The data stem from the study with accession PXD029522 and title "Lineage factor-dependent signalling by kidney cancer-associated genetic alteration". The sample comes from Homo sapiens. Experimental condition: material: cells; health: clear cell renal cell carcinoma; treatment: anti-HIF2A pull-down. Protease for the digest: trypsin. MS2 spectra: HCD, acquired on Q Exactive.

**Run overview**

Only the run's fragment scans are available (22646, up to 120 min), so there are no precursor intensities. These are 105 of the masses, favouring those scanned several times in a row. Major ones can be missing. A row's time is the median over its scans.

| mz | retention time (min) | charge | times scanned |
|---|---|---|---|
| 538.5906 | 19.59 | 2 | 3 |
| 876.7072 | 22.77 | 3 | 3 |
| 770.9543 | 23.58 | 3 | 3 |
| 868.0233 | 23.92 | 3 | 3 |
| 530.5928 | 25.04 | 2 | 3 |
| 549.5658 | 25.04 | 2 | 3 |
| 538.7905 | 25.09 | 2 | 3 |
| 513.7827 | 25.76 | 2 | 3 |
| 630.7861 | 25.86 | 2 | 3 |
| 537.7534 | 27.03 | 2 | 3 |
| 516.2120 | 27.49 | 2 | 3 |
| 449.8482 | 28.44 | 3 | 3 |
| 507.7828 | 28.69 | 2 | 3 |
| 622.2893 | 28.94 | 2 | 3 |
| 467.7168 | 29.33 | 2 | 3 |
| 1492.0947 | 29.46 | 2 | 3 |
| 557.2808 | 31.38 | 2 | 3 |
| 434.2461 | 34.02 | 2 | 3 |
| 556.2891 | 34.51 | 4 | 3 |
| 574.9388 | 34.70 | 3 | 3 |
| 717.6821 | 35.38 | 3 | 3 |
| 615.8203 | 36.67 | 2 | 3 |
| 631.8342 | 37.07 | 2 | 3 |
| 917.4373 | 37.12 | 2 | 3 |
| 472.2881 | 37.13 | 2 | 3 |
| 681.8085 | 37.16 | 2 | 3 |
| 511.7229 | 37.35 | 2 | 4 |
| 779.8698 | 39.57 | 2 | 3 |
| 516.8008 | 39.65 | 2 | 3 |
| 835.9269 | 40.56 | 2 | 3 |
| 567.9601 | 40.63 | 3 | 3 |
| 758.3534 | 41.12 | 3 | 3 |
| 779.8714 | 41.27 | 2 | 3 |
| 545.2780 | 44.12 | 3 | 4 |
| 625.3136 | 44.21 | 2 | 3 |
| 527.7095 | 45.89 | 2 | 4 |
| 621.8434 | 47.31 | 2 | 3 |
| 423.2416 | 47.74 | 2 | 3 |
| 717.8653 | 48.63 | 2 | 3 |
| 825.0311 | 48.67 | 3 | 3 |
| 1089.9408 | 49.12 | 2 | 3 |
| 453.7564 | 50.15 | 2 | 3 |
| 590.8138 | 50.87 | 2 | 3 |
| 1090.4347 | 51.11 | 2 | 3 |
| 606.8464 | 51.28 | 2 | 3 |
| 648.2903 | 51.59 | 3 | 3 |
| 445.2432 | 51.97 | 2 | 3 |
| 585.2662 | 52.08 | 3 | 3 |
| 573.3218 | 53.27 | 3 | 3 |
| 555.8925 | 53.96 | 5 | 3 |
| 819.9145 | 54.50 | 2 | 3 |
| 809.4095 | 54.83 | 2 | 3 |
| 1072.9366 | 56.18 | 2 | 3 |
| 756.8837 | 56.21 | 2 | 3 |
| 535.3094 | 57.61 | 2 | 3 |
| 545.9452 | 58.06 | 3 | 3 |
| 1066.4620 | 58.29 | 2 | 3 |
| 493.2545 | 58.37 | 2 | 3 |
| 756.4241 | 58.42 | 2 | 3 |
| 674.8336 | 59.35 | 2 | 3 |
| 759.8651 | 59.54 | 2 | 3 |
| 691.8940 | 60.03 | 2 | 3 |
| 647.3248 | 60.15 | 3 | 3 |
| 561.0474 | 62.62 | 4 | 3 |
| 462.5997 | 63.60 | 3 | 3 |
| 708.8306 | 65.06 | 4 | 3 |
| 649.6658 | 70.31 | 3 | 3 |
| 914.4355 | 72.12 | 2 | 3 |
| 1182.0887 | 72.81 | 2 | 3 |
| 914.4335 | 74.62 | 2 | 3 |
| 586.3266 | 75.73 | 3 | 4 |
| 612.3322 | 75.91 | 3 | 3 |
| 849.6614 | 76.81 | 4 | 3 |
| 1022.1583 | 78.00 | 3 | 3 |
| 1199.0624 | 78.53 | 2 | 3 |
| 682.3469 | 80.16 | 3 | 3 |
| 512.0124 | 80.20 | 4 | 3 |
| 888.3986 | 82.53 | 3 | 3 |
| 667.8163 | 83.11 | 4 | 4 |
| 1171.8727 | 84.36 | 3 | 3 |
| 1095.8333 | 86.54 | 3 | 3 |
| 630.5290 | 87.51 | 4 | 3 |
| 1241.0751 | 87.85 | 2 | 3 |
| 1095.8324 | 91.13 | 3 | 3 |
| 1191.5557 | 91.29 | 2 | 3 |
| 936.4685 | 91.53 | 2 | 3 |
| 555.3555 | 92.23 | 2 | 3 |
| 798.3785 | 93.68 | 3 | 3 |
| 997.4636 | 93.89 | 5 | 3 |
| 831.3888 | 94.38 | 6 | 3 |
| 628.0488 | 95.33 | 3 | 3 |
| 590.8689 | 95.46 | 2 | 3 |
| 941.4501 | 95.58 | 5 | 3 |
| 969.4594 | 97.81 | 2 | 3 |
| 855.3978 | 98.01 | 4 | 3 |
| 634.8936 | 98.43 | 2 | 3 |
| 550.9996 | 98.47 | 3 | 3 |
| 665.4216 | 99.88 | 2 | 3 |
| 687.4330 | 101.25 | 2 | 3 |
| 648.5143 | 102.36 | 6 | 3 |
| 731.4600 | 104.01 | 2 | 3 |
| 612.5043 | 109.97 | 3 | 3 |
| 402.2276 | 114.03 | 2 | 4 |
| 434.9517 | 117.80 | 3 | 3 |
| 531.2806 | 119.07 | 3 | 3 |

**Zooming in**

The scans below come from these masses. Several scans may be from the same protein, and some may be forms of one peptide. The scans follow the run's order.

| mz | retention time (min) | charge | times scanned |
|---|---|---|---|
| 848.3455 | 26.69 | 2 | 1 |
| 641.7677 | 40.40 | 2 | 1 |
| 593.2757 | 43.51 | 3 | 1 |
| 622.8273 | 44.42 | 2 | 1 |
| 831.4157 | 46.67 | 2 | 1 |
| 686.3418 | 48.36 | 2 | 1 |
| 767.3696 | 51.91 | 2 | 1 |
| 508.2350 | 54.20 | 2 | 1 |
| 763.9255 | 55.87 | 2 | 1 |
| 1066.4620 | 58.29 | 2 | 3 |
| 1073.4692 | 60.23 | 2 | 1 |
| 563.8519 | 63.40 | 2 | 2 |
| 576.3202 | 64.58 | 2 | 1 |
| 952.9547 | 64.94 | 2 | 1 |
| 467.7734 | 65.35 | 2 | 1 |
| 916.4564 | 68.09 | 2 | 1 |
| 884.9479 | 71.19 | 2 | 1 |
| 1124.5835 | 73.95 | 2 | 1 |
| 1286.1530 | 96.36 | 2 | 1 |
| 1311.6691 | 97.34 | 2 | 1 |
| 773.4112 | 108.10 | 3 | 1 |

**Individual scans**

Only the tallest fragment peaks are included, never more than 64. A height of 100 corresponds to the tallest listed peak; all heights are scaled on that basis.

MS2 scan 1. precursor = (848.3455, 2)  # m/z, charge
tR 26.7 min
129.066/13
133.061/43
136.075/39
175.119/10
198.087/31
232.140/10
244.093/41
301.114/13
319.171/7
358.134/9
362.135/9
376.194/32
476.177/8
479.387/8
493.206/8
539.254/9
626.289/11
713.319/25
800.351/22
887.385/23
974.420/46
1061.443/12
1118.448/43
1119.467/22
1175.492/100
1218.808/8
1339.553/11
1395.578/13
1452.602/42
Proposed peptides:
- N[Deamidated]QGGYGGSSSSSSYGSGR [fairly confident]
- NQ[Deamidated]GGYGGSSSSSSYGSGR [doubtful]
Peak labels, assuming the first: y13 = 1175.492, y10 = 974.420, y16 = 1452.602, b2 = 244.093, imm. Y = 136.075, y4 = 376.194, y7 = 713.319, y9 = 887.385, y8 = 800.351, b3 = 301.114, y15 = 1395.578, y11 = 1061.443, y6 = 626.289, y1 = 175.119, y2 = 232.140, y5 = 539.254, b4 = 358.134, y3 = 319.171

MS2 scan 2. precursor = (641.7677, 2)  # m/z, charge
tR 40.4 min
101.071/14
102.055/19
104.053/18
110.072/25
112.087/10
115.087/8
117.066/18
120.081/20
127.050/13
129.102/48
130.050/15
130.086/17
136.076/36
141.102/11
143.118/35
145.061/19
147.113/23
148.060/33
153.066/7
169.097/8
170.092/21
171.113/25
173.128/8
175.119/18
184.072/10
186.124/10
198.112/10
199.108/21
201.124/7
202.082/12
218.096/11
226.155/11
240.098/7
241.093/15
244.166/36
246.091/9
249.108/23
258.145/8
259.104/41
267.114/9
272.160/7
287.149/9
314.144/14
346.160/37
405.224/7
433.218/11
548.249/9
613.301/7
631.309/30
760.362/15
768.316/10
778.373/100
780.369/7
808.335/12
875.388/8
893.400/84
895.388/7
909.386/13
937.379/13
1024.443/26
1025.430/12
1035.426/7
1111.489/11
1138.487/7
Proposed peptides:
- GSNMDFREPTE [confident]
Peak labels: y6 = 778.373, y7 = 893.400, b3 = 259.104, y3 = 346.160, y1 = 148.060, y5 = 631.309, y8 = 1024.443, internal-PT-CO = 171.113, y2 = 249.108, internal-PT = 199.108, imm. F = 120.081, imm. E = 102.055, b2 = 145.061, imm. M = 104.053, a2 = 117.066, y6-H2O = 760.362, b3-H2O = 241.093, y1-H2O = 130.050, b2-H2O = 127.050, a8 = 909.386, b8 = 937.379, internal-SN = 202.082, b7 = 808.335, internal-NM-CO = 218.096, internal-FRE = 433.218, internal-SN-H2O = 184.072, imm. R-NH3 = 112.087, internal-NM = 246.091, internal-DFRE = 548.249, y7-H2O = 875.388, y5-H2O = 613.301, y9 = 1138.487

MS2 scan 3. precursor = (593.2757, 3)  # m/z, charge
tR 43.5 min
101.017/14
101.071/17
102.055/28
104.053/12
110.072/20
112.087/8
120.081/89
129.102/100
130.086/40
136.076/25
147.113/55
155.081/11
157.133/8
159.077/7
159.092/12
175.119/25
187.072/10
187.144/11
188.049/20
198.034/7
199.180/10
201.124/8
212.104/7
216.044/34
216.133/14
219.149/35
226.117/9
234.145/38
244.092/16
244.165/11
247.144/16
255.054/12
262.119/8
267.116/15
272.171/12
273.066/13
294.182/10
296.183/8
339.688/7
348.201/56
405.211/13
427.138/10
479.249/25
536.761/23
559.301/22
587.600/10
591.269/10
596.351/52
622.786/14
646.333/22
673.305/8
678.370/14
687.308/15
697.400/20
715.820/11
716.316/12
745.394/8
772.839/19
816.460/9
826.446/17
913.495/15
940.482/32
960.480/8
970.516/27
Proposed peptides:
- RRPGLDFDDDGEGNSK [confident]
Peak labels: y1-H2O = 129.102, imm. F = 120.081, b6++ = 348.201, y1 = 147.113, y1-NH3 = 130.086, y2 = 234.145, imm. E = 102.055, b8++ = 479.249, b9++ = 536.761, b14++ = 772.839, internal-GEG = 244.092, b12++ = 687.308, y2-H2O = 216.133, b6-NH3 = 678.370, b11++ = 622.786, y4 = 405.211, b13++ isotope = 716.316, b13++ = 715.820, precursor-NH3+++ = 587.600, y6 = 591.269, imm. R-NH3 = 112.087, b2-NH3 = 296.183, b6-NH3++ = 339.688

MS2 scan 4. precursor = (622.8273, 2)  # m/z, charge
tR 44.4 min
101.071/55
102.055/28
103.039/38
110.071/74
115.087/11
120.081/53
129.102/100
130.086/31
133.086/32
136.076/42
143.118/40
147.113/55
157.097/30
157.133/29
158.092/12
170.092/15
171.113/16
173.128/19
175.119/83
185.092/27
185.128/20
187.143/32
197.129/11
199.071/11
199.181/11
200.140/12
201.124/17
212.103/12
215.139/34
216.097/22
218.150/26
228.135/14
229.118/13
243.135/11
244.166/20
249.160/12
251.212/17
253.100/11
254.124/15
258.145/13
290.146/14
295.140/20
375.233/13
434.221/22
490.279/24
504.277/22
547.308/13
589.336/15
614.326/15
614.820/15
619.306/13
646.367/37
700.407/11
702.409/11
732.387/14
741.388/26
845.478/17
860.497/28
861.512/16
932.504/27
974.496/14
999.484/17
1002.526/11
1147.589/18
Proposed peptides:
- NREILDESLR [fairly confident]
Peak labels: y1 = 175.119, imm. E = 102.055, b6 = 741.388, y4 = 504.277, y7 = 845.478, precursor-NH3++ = 614.326, b2-NH3 = 254.124, y6 = 732.387, y3 = 375.233, y5 = 619.306, y1-NH3 = 158.092

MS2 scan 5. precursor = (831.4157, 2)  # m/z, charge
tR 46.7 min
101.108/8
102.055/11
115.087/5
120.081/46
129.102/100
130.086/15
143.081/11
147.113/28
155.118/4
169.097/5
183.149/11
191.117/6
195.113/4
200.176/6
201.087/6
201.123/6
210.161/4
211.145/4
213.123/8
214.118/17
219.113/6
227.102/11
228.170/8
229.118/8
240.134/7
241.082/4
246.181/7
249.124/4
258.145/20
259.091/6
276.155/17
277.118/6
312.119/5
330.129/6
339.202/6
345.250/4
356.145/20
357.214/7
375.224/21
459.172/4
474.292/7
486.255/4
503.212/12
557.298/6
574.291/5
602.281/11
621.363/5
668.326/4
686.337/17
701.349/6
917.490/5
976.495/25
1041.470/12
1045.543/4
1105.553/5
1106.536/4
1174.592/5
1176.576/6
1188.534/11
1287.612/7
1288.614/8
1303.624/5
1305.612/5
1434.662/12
Proposed peptides:
- KVEEAEPEEFVVEK [confident]
Peak labels: y1-H2O = 129.102, imm. F = 120.081, y1 = 147.113, y8 = 976.495, y3 = 375.224, y2-H2O = 258.145, internal-EPE = 356.145, y2 = 276.155, b6 = 686.337, y1-NH3 = 130.086, internal-PEEF = 503.212, y12 = 1434.662, b9 = 1041.470, imm. E = 102.055, internal-EP = 227.102, internal-PEEFV = 602.281, b10 = 1188.534, internal-VE = 229.118, b11 isotope = 1288.614, a1 = 101.108, b2 = 228.170, b11 = 1287.612, y4 = 474.292, b3 = 357.214, internal-EA = 201.087, internal-EF = 277.118, internal-PEEFVV = 701.349, internal-EEA = 330.129, b3-H2O = 339.202, b5 = 557.298, a2 = 200.176, internal-EE = 259.091, y10 = 1176.576, internal-VE-CO = 201.123, y9 = 1105.553, y5 = 621.363, internal-EEA-H2O = 312.119, y11 = 1305.612, b2-H2O = 210.161, internal-EE-H2O = 241.082, internal-EEAE = 459.172, b6-H2O = 668.326, b4 = 486.255, b2-NH3 = 211.145, internal-EF-CO = 249.124
Likely co-fragmented peptide: AAAFEEQENETVVVK (2+, m/z 832.41): b2 = 143.081, b3 = 214.118, y2 = 246.181, y3 = 345.250, y8 = 917.490, y10 = 1174.592

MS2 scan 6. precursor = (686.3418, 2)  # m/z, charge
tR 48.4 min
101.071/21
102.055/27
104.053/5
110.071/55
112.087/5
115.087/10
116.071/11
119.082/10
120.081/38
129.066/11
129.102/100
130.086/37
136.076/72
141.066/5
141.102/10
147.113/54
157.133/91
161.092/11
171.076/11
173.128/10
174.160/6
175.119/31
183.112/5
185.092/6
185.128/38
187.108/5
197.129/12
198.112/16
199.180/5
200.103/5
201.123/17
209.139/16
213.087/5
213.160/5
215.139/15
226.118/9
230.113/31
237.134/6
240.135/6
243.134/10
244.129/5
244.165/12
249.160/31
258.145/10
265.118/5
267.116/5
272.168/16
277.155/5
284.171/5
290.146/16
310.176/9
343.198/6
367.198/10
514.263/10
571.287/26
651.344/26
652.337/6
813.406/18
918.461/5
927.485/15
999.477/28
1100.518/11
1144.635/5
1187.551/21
Proposed peptides:
- ALSTGEK[Glutaryl]GFGYK [fairly confident]
Peak labels: y1-H2O = 129.102, a2 = 157.133, imm. Y = 136.076, y1 = 147.113, imm. F = 120.081, b2 = 185.128, y1-NH3 = 130.086, y8 = 999.477, imm. E = 102.055, y5 = 571.287, y10 = 1187.551, y6 = 813.406, internal-LS = 201.123, a3 = 244.165, y9 = 1100.518, y3 = 367.198, y4 = 514.263, internal-LS-CO = 173.128, y2 = 310.176, internal-LS-H2O = 183.112

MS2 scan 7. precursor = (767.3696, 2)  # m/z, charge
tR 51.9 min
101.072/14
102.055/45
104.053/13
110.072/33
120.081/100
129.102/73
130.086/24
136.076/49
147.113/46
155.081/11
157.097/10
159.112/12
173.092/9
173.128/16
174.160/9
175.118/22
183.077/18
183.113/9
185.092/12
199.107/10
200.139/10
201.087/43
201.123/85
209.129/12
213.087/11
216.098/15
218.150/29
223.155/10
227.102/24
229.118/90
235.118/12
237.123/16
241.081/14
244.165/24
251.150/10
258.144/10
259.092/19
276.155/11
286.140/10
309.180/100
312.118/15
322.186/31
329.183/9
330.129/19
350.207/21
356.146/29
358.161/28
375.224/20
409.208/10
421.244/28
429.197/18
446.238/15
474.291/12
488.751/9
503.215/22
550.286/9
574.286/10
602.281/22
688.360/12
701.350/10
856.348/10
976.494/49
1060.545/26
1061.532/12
Against scan 5, the neutral mass is about 128.09 Da lighter. The peaks in common include scan 5's y1, y2, y3, y4 and y8. Moved by the same mass: scan 5's b3 to 229.118 (b2 here), b4 to 358.161 (b3 here), b5 to 429.197 (b4 here).
Proposed peptides:
- VEEAEPEEFVVEK [confident]
Peak labels: imm. F = 120.081, b2 = 229.118, a2 = 201.123, y1-H2O = 129.102, y8 = 976.494, y1 = 147.113, imm. E = 102.055, internal-EPE = 356.146, b3 = 358.161, y1-NH3 = 130.086, internal-PEEF = 503.215, internal-PEEFV = 602.281, y3 = 375.224, internal-EEA = 330.129, b4 = 429.197, internal-EEA-H2O = 312.118, y4 = 474.291, y2 = 276.155, y2-H2O = 258.144, internal-PEEFVV = 701.350, y8++ = 488.751

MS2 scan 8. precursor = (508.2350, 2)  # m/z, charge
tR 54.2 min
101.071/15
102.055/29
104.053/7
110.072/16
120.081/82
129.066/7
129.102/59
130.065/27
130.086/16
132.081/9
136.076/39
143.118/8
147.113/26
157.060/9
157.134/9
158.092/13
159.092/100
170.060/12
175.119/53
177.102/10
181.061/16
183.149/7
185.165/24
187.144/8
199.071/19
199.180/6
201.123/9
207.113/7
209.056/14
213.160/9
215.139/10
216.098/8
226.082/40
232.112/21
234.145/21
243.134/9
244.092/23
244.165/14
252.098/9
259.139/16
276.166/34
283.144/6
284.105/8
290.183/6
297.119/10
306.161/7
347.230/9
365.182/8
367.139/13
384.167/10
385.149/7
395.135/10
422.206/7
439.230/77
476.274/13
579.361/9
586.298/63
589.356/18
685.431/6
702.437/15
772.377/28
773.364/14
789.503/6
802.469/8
Proposed peptides:
- ENWFYTR [confident]
Peak labels: imm. W = 159.092, imm. F = 120.081, y3 = 439.230, y4 = 586.298, y1 = 175.119, b2-H2O = 226.082, imm. Y = 136.076, y2 = 276.166, a1 = 102.055, y5 = 772.377, b2 = 244.092, y2-NH3 = 259.139, y1-NH3 = 158.092, a2 = 216.098, y3-NH3 = 422.206

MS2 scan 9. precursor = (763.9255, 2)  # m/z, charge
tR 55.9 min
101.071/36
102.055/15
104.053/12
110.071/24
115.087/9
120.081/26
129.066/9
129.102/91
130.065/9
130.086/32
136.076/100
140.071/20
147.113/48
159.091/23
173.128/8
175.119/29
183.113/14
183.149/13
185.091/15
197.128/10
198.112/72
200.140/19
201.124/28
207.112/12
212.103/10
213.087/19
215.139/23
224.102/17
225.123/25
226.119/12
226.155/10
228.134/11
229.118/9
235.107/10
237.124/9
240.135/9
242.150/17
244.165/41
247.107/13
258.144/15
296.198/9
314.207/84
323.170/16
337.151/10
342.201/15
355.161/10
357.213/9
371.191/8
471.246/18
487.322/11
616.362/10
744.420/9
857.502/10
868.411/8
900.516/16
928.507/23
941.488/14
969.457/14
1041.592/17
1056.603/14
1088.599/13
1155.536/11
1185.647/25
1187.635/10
Proposed peptides:
- K[Glutaryl]VEAQLQELQVK [fairly confident]
Peak labels: y1-H2O = 129.102, a2 = 314.207, y1 = 147.113, imm. Q = 101.071, y1-NH3 = 130.086, y10 = 1185.647, a1 = 215.139, b3 = 471.246, b2 = 342.201, imm. E = 102.055, y9 = 1056.603, y4 = 487.322, y5 = 616.362, y7 = 857.502, y6 = 744.420, y3-NH3 = 357.213, internal-LQE = 371.191

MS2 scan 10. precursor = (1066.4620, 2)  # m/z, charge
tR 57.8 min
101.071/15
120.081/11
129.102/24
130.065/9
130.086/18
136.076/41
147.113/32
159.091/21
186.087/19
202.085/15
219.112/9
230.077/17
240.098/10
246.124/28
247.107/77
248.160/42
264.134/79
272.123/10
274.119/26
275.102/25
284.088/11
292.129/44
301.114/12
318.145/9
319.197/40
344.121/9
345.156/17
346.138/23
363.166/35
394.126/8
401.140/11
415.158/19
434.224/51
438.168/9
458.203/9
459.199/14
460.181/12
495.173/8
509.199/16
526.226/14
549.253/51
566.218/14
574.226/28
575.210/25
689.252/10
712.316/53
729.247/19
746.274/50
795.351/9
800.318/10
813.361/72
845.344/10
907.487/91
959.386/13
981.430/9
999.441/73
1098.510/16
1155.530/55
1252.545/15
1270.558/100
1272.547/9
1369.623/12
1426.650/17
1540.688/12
Proposed peptides:
- QYANDNGVDGVWTYDDATK [confident]
Peak labels: y11 = 1270.558, a2 = 264.134, y8 = 999.441, y7 = 813.361, y10 = 1155.530, y6 = 712.316, y5 = 549.253, y4 = 434.224, b7-NH3 = 746.274, b2 = 292.129, y2 = 248.160, imm. Y = 136.076, y3 = 319.197, b3 = 363.166, y1 = 147.113, b5-H2O = 574.226, b2-H2O = 274.119, b5-NH3 = 575.210, b2-NH3 = 275.102, y1-H2O = 129.102, b3-NH3 = 346.138, imm. W = 159.091, internal-ANDN = 415.158, internal-AN = 186.087, y1-NH3 = 130.086, y13 = 1426.650, internal-ND = 230.077, b3-H2O = 345.156, y9 = 1098.510, y11-H2O = 1252.545, a1 = 101.071, b4-H2O = 459.199, b9-H2O = 959.386, b4-NH3 = 460.181, y12 = 1369.623, internal-AND = 301.114, y14 = 1540.688, internal-NDNG = 401.140, b6-NH3 = 689.252, b8-NH3 = 845.344, internal-GVD = 272.123, y7-H2O = 795.351, internal-DGVW = 458.203, internal-NDN = 344.121, y8-H2O = 981.430, internal-YDD = 394.126, internal-TYDD = 495.173

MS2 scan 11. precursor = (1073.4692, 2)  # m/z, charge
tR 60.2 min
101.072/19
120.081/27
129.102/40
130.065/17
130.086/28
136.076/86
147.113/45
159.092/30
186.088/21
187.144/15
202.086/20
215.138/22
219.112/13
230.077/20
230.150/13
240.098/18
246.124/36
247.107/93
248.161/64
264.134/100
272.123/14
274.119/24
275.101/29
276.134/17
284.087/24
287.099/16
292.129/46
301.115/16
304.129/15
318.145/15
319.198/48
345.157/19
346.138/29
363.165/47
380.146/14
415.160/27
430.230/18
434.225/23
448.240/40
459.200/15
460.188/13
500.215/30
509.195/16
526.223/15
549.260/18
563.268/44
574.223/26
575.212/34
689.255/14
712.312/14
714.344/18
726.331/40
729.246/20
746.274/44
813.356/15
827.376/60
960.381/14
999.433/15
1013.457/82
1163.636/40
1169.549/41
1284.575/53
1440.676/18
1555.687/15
Proposed peptides: unassigned

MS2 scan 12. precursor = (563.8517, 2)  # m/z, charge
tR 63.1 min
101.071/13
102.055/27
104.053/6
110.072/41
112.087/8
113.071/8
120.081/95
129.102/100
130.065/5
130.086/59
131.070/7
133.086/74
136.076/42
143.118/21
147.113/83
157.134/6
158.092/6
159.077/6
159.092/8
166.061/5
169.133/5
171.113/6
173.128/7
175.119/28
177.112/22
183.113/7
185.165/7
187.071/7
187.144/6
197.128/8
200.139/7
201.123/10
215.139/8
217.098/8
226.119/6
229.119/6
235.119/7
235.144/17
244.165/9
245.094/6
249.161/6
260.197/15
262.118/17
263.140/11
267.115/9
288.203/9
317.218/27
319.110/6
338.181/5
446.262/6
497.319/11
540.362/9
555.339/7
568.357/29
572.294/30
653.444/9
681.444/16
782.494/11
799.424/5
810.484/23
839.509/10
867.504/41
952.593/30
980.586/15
Proposed peptides:
- RVLQALEGLK [confident]
Peak labels: y1-H2O = 129.102, y1 = 147.113, y1-NH3 = 130.086, b8 = 867.504, a9 = 952.593, b5 = 568.357, imm. E = 102.055, y3 = 317.218, b7 = 810.484, b6 = 681.444, b9 = 980.586, y2 = 260.197, imm. Q = 101.071, b4 = 497.319, a8 = 839.509, a6 = 653.444, a5 = 540.362, imm. R-NH3 = 112.087, precursor-NH3++ = 555.339, y4 = 446.262

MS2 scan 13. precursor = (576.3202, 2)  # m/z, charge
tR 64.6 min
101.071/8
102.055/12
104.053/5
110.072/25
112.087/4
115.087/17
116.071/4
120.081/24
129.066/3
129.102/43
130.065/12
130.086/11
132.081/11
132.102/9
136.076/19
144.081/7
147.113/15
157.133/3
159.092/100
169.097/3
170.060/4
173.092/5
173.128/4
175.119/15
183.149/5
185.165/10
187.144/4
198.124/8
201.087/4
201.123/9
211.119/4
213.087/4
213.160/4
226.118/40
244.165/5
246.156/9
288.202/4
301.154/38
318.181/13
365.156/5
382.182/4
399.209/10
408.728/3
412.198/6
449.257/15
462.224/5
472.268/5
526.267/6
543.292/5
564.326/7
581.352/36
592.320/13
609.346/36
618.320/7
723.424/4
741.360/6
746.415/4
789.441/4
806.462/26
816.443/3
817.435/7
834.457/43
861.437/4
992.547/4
Proposed peptides:
- QNRPIPQWI [confident]
Peak labels: imm. W = 159.092, b7 = 834.457, b5 = 609.346, a5 = 581.352, a7 = 806.462, b5-NH3 = 592.320, y2 = 318.181, b3 = 399.209, y1 = 132.102, a1 = 101.071, b7-NH3 = 817.435, internal-PQW = 412.198, y4-NH3 = 526.267, y4 = 543.292, b3-NH3 = 382.182, imm. R-NH3 = 112.087, b7-H2O = 816.443, b7-H2O++ = 408.728

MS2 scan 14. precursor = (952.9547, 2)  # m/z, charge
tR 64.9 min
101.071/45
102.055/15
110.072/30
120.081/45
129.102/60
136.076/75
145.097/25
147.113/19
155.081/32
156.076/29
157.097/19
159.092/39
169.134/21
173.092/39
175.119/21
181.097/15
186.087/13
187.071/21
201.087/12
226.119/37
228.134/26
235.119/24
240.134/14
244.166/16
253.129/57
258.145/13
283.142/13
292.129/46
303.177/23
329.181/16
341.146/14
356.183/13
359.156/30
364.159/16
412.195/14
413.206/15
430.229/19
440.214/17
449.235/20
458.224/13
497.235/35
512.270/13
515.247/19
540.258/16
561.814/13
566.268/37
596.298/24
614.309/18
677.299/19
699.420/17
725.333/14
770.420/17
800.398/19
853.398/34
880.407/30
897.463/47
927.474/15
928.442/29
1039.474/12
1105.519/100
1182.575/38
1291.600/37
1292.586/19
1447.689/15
Proposed peptides:
- TAEGVGVWPQWQGQQPH [confident]
Peak labels: y9 = 1105.519, internal-GV-CO = 129.102, y2 = 253.129, imm. Q = 101.071, b2 = 173.092, imm. W = 159.092, internal-PQ = 226.119, y10 = 1291.600, y5 = 566.268, b6-H2O = 497.235, b2-H2O = 155.081, y7 = 880.407, b4 = 359.156, imm. H = 110.072, y1 = 156.076, a2 = 145.097, y2-H2O = 235.119, b7-H2O = 596.298, internal-EG = 187.071, a5 = 430.229, b6 = 515.247, y6-NH3 = 677.299, internal-GV = 157.097, b8 = 800.398, b7 = 614.309, b5-H2O = 440.214, internal-PQWQ = 540.258, y3-NH3 = 364.159, imm. E = 102.055, y12 = 1447.689, b4-H2O = 341.146, internal-WPQ = 412.195, internal-PQWQGQ = 725.333, b5 = 458.224, internal-QG = 186.087, internal-AE = 201.087

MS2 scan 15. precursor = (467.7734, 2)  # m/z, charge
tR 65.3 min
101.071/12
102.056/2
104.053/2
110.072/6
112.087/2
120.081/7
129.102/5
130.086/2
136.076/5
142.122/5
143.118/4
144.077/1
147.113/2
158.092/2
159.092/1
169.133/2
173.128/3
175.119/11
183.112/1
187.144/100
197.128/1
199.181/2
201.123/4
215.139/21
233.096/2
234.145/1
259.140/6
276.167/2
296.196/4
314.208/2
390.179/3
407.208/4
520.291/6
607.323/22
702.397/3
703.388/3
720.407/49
Proposed peptides:
- TILSLMTR [confident]
Peak labels: a2 = 187.144, y6 = 720.407, y5 = 607.323, b2 = 215.139, y1 = 175.119, y4 = 520.291, y2-NH3 = 259.140, internal-LS = 201.123, y3 = 407.208, internal-ILS-H2O = 296.196, internal-LS-CO = 173.128, y3-NH3 = 390.179, y6-H2O = 702.397, y2 = 276.167, y1-NH3 = 158.092, imm. R-NH3 = 112.087, imm. M = 104.053, internal-MT = 233.096, internal-ILS = 314.208, b2-H2O = 197.128, internal-LS-H2O = 183.112

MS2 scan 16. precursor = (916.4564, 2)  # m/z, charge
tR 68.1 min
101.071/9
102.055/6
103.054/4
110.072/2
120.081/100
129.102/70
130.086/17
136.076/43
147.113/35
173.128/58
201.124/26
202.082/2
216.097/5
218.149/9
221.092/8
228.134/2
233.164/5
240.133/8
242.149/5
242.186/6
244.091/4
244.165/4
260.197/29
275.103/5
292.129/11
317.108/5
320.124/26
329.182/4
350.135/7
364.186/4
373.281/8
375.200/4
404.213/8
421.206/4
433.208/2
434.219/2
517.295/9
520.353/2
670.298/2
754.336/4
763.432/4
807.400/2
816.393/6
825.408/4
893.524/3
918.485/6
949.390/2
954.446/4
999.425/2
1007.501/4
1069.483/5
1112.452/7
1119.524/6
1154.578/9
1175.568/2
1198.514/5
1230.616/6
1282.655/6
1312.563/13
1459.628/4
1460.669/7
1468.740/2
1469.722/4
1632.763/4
Proposed peptides:
- SIYGEKFEDENFILK [confident]
Peak labels: imm. F = 120.081, y1-H2O = 129.102, a2 = 173.128, imm. Y = 136.076, y1 = 147.113, y2 = 260.197, b2 = 201.124, y1-NH3 = 130.086, b11 = 1312.563, y9 = 1154.578, internal-YG = 221.092, b7-H2O++ = 404.213, y3 = 373.281, internal-YGE = 350.135, imm. E = 102.055, y2-H2O = 242.186, y13++ = 816.393, y10 = 1282.655, b9 = 1069.483, b10 = 1198.514, internal-EN-CO = 216.097, b12 = 1459.628, b7 = 825.408, b4 = 421.206, y6 = 763.432, b3 = 364.186, y8 = 1007.501, b8 = 954.446, internal-EN = 244.091, internal-NFI = 375.200, y12 = 1468.740, b7-H2O = 807.400, y4 = 520.353

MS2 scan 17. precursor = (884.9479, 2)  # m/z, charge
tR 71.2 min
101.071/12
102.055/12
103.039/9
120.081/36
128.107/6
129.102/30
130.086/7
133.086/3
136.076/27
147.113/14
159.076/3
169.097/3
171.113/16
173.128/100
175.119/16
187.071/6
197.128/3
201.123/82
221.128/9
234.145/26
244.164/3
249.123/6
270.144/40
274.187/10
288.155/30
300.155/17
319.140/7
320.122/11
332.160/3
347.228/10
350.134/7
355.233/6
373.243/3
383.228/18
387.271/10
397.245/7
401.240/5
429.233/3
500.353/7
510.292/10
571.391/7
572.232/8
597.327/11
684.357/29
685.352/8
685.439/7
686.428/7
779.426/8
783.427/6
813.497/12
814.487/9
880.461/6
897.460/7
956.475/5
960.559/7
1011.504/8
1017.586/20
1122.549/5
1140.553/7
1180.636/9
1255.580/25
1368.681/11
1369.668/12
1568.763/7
Proposed peptides:
- TVSLLDENNVSSYLSK [confident]
Peak labels: a2 = 173.128, b2 = 201.123, b3-H2O = 270.144, b3 = 288.155, y1-H2O = 129.102, y6 = 684.357, imm. Y = 136.076, y2 = 234.145, y11 = 1255.580, b4-H2O = 383.228, y1 = 147.113, imm. E = 102.055, y5 = 597.327, y3 = 347.228, y4 = 510.292, y9 = 1011.504, y14 = 1568.763, y10 = 1140.553, y8 = 897.460, y1-NH3 = 130.086, y7 = 783.427, y10-H2O = 1122.549, b4 = 401.240, internal-SLLD = 429.233, a4 = 373.243

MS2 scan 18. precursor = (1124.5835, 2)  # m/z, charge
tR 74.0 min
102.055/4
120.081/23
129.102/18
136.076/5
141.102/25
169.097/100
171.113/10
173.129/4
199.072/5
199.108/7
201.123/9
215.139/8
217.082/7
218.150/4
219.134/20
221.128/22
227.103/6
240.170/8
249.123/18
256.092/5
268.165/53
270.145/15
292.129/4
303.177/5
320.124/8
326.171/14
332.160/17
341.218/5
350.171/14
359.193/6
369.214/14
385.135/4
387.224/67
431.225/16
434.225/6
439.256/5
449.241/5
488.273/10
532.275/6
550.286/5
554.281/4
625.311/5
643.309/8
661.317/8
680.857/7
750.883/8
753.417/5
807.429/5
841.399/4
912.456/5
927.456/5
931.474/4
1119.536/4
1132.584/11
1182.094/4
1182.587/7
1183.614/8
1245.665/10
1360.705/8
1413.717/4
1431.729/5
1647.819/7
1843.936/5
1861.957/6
Proposed peptides:
- TFTVTEKPEVIDASELTPAVT [confident]
Peak labels: internal-PA = 169.097, y4 = 387.224, internal-PAV = 268.165, internal-PA-CO = 141.102, imm. F = 120.081, a2 = 221.128, y2 = 219.134, b2 = 249.123, b3-H2O = 332.160, b4-H2O = 431.225, internal-TPA = 270.145, b3 = 350.171, y4-H2O = 369.214, internal-PEV = 326.171, b10 = 1132.584, b11 = 1245.665, internal-AV = 171.113, y5 = 488.273, y2-H2O = 201.123, internal-LT = 215.139, b6-H2O = 661.317, b14-H2O++ = 750.883, b12 = 1360.705, b15 = 1647.819, internal-SE = 217.082, internal-TP = 199.108, b12++ = 680.857, internal-TEK = 359.193, b17 = 1861.957, b5-H2O = 532.275, internal-PE = 227.103, b17-H2O = 1843.936, b7 = 807.429, b4 = 449.241, b13 = 1431.729, internal-PEVI = 439.256, b5 = 550.286, internal-SE-H2O = 199.072, b17++ = 931.474, internal-PEVID = 554.281, y1-H2O = 102.055, b13-H2O = 1413.717

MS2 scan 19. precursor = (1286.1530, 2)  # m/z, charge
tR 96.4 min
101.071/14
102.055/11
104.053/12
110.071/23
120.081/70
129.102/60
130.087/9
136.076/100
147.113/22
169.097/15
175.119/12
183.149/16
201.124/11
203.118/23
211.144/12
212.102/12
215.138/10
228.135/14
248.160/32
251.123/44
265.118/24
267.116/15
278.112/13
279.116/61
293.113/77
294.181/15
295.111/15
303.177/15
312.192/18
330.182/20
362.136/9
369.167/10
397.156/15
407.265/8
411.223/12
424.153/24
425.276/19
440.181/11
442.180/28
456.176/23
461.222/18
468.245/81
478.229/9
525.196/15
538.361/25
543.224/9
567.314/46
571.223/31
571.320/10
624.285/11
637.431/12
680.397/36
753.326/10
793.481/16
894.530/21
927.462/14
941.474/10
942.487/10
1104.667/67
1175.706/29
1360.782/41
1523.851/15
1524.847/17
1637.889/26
Proposed peptides:
- FMYEYSINYGQAPLTLLVGYTK [confident]
Peak labels: imm. Y = 136.076, y4 = 468.245, internal-YE = 293.113, imm. F = 120.081, y10 = 1104.667, b2 = 279.116, y1-H2O = 129.102, y5 = 567.314, a2 = 251.123, y13 = 1360.782, y6 = 680.397, y2 = 248.160, b4 = 571.223, y11 = 1175.706, b3 = 442.180, y15 = 1637.889, internal-PLTLL = 538.361, internal-MYE = 424.153, internal-YT = 265.118, internal-YEY = 456.176, y1 = 147.113, y8 = 894.530, internal-PLTL = 425.276, internal-PLT = 312.192, y14 isotope = 1524.847, y7 = 793.481, internal-PL-CO = 183.149, internal-MY-CO = 267.116, y14 = 1523.851, internal-AP = 169.097, internal-PLT-H2O = 294.181, internal-MY = 295.111, imm. Q = 101.071, internal-IN = 228.135, internal-NY = 278.112, internal-PLTLLV = 637.431, internal-PL = 211.144, imm. M = 104.053, y3 = 411.223, internal-SI = 201.124, imm. E = 102.055, internal-LT = 215.138, internal-YSIN = 478.229, a4 = 543.224, y1-NH3 = 130.087

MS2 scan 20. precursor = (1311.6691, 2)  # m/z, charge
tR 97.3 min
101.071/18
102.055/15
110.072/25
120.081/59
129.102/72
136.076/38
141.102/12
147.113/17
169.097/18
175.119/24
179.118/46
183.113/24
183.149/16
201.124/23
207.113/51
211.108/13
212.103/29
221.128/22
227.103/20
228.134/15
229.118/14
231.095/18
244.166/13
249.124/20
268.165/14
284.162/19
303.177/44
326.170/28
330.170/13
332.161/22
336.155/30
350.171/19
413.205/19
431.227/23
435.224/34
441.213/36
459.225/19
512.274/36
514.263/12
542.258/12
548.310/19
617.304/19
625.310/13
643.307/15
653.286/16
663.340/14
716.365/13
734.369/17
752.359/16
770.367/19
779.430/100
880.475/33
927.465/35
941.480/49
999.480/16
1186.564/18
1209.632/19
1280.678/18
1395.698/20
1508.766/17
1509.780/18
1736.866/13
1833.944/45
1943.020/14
Proposed peptides:
- TFTVT[Dehydrated]EKPEVIDASELTPAVTTYK [leaning]
- TFTVTE[Dehydrated]KPEVIDASELTPAVTTYK [doubtful]
Peak labels, assuming the first: y7 = 779.430, y1-H2O = 129.102, imm. F = 120.081, y17 = 1833.944, imm. Y = 136.076, y4 = 512.274, y8 = 880.475, internal-PEV = 326.170, b4-H2O = 431.227, a2 = 221.128, b3-H2O = 332.161, b2 = 249.124, y13 = 1395.698, y11 = 1209.632, internal-TVT[Dehydrated] = 284.162, internal-TVT[Dehydrated]E = 413.205, b3 = 350.171, y12 = 1280.678, y14 isotope = 1509.780, y1 = 147.113, y14 = 1508.766, imm. E = 102.055, b6-H2O = 643.307, internal-PAV = 268.165, b12-NH3++ = 663.340, b5-H2O = 514.263

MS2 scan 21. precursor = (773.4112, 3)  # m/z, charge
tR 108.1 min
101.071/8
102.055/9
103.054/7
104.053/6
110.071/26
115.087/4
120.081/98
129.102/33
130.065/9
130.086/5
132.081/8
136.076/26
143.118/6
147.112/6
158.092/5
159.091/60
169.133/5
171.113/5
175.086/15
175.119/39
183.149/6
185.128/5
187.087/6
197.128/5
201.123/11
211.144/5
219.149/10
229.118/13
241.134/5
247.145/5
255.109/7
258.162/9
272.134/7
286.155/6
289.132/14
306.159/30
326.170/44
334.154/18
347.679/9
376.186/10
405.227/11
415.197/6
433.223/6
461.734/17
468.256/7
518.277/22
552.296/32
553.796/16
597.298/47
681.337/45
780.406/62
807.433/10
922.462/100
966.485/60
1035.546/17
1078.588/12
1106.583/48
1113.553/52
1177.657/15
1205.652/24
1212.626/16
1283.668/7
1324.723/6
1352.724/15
Proposed peptides:
- DRPVEPLDLAVFWVEFVMR [fairly confident]
Peak labels: b8 = 922.462, imm. F = 120.081, y6 = 780.406, imm. W = 159.091, y7 = 966.485, y8 = 1113.553, b10 = 1106.583, b5 = 597.298, y5 = 681.337, internal-PVE = 326.170, y1 = 175.119, y4 = 552.296, y2 = 306.159, b11 = 1205.652, b9++ = 518.277, internal-FW = 334.154, b8++ = 461.734, b9 = 1035.546, b10++ = 553.796, y9 = 1212.626, a11 = 1177.657, b12 = 1352.724, y2-NH3 = 289.132, internal-VE = 229.118, a10 = 1078.588, y3 = 405.227, internal-VE-CO = 201.123, internal-VEF = 376.186, internal-VF-CO = 219.149, b7 = 807.433, internal-WV-CO = 258.162, imm. E = 102.055, b6++ = 347.679, b4 = 468.256, y10 = 1283.668, b2-NH3 = 255.109, b2 = 272.134, internal-WV = 286.155, internal-PL-CO = 183.149, a12 = 1324.723, internal-AV-CO = 143.118, imm. M = 104.053, internal-WVE = 415.197, internal-VFW = 433.223, internal-LA = 185.128, internal-PL = 211.144, internal-AV = 171.113, internal-PV-CO = 169.133, internal-PV = 197.128, y1-NH3 = 158.092, internal-VF = 247.145

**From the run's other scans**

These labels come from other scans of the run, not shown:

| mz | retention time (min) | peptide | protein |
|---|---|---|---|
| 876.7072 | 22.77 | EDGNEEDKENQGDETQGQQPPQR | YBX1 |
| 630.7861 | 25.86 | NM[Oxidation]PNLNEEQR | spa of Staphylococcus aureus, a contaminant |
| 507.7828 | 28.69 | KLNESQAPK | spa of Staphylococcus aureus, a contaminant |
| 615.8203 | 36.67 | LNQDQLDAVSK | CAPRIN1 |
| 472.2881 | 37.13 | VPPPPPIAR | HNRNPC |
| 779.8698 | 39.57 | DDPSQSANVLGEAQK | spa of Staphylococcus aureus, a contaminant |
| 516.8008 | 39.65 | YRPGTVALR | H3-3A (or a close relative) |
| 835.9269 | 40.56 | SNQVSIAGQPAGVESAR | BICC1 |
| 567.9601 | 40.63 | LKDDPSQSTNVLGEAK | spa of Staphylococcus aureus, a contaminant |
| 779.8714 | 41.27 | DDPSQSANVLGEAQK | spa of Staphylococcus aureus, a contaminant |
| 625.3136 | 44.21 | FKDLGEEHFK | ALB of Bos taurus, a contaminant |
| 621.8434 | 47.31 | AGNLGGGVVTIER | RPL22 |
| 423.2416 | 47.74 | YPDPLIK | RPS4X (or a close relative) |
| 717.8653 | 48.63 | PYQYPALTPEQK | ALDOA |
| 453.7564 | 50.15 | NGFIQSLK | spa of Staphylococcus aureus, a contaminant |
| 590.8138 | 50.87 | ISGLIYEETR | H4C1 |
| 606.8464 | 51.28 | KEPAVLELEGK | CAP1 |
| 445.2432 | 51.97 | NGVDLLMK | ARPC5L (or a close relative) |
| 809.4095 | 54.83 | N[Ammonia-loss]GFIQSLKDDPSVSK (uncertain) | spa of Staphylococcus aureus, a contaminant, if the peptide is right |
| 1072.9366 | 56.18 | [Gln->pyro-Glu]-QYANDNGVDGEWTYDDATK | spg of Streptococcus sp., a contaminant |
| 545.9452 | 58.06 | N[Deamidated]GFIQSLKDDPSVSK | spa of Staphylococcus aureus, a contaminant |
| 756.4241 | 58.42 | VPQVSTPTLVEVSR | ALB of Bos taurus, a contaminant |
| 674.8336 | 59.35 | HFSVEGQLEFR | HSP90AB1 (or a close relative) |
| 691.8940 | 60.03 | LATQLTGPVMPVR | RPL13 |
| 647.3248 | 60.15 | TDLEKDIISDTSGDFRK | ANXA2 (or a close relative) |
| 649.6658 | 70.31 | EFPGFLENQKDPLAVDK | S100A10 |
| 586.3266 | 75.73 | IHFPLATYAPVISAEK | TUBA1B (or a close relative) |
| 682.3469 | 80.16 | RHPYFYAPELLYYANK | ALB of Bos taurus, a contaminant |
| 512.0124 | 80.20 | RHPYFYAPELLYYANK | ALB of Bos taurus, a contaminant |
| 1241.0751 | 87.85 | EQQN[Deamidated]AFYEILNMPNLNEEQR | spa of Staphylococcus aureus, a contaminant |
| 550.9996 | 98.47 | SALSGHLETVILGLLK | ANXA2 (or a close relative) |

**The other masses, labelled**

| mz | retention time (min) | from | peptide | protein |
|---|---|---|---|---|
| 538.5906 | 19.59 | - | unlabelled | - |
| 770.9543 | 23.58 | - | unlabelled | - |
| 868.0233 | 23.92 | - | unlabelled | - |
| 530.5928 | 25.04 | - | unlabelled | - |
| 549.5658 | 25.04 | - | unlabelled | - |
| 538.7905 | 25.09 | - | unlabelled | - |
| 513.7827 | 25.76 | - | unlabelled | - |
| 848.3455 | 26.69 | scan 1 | N[Deamidated]QGGYGGSSSSSSYGSGR (site uncertain) | HNRNPA1 (or a close relative) |
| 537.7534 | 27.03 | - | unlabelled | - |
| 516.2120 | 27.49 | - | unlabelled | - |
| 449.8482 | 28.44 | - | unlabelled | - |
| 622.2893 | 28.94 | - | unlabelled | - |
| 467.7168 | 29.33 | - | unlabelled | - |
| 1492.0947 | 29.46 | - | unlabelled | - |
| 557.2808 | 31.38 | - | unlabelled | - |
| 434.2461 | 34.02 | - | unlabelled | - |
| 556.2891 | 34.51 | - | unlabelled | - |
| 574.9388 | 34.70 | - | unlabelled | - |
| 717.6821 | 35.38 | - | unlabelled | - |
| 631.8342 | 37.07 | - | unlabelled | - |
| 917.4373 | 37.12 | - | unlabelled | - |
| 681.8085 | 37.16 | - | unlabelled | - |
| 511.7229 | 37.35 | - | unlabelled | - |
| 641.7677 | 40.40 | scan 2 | GSNMDFREPTE | EIF4H |
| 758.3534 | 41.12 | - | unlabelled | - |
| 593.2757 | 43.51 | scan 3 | RRPGLDFDDDGEGNSK | ARNT |
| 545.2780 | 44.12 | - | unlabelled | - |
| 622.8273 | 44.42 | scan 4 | NREILDESLR | PDCD6IP |
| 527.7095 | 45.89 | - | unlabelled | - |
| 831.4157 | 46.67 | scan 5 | KVEEAEPEEFVVEK | CBX3 |
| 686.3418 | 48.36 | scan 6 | ALSTGEK[Glutaryl]GFGYK | PPIA |
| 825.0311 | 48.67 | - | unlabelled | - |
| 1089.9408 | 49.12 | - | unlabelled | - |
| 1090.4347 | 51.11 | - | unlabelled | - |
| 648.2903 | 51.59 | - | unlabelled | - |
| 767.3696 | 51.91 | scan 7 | VEEAEPEEFVVEK | CBX3 |
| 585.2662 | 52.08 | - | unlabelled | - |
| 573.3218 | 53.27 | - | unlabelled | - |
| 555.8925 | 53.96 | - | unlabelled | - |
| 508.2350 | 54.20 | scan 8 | ENWFYTR | RPS19 |
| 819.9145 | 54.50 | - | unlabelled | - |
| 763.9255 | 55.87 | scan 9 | K[Glutaryl]VEAQLQELQVK | MYH9 |
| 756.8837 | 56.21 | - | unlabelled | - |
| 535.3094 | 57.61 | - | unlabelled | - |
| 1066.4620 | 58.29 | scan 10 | QYANDNGVDGVWTYDDATK | spg of Streptococcus sp., a contaminant |
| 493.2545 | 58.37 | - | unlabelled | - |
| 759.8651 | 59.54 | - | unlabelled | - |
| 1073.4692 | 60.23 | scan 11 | unlabelled | - |
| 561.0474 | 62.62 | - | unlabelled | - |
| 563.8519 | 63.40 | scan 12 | RVLQALEGLK | RPS19 |
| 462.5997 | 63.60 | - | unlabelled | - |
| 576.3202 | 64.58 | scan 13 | QNRPIPQWI | RPL39P5 (or a close relative) |
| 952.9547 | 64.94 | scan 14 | TAEGVGVWPQWQGQQPH | ARNT |
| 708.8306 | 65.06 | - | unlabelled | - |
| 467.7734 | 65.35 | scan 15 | TILSLMTR | ACLY |
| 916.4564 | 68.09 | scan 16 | SIYGEKFEDENFILK | PPIA |
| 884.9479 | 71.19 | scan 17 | TVSLLDENNVSSYLSK | PRKDC |
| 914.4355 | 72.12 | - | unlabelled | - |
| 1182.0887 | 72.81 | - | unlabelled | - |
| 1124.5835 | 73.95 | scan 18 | TFTVTEKPEVIDASELTPAVT | spg of Streptococcus sp., a contaminant |
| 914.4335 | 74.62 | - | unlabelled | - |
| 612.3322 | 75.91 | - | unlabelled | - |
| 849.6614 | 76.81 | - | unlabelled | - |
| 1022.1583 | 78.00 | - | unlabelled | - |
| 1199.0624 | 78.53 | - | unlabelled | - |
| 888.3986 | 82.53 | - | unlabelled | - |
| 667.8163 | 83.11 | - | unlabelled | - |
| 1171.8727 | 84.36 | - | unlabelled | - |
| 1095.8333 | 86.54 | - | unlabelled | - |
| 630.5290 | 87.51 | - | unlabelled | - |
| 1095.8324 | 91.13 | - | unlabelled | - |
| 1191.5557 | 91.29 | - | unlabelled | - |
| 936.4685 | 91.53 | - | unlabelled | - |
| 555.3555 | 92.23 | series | probably an ethoxylated polymer, one of a series 44.026 Da apart in neutral mass | - |
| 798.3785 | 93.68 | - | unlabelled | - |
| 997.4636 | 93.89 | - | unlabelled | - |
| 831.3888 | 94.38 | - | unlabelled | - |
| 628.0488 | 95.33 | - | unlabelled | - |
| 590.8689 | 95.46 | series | probably an ethoxylated polymer, one of a series 44.026 Da apart in neutral mass | - |
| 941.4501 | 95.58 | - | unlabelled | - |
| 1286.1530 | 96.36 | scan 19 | FMYEYSINYGQAPLTLLVGYTK | GC of Bos taurus, a contaminant |
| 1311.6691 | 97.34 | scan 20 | TFTVT[Dehydrated]EKPEVIDASELTPAVTTYK (site uncertain) | spg of Streptococcus sp., a contaminant |
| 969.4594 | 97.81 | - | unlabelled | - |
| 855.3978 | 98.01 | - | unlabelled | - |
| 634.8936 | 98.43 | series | probably an ethoxylated polymer, one of a series 44.026 Da apart in neutral mass | - |
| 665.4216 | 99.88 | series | probably an ethoxylated polymer, one of a series 44.026 Da apart in neutral mass | - |
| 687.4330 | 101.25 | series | probably an ethoxylated polymer, one of a series 44.026 Da apart in neutral mass | - |
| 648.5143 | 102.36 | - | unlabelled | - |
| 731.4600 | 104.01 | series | probably an ethoxylated polymer, one of a series 44.026 Da apart in neutral mass | - |
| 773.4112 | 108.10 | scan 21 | DRPVEPLDLAVFWVEFVMR | UGT1A6 (or a close relative) |
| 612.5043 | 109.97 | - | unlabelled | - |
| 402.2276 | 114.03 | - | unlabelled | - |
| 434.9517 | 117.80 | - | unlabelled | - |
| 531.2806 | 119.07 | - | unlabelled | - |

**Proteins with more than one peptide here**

- Scans 3 and 14: 2 peptides of Aryl hydrocarbon receptor nuclear translocator (ARNT, P27540). These scans cover residues 43-58 and 719-735 of its 789 residues.
- Scans 5 and 7: 2 peptides of Chromobox protein homolog 3 (CBX3, Q13185). These scans cover residues 21-34 of its 183 residues.
- Scans 6 and 16: 2 peptides of Peptidyl-prolyl cis-trans isomerase A (PPIA, P62937). These scans cover residues 38-49 and 77-91 of its 165 residues.
- Scans 8 and 12: 2 peptides of Small ribosomal subunit protein eS19 (RPS19, P39019). These scans cover residues 50-56 and 102-111 of its 145 residues.
- Scans 10, 18 and 20: 3 peptides of Immunoglobulin G-binding protein G (spg, P06654, Streptococcus sp.), a common contaminant. These scans cover residues 277-300 and 328-346 of its 448 residues.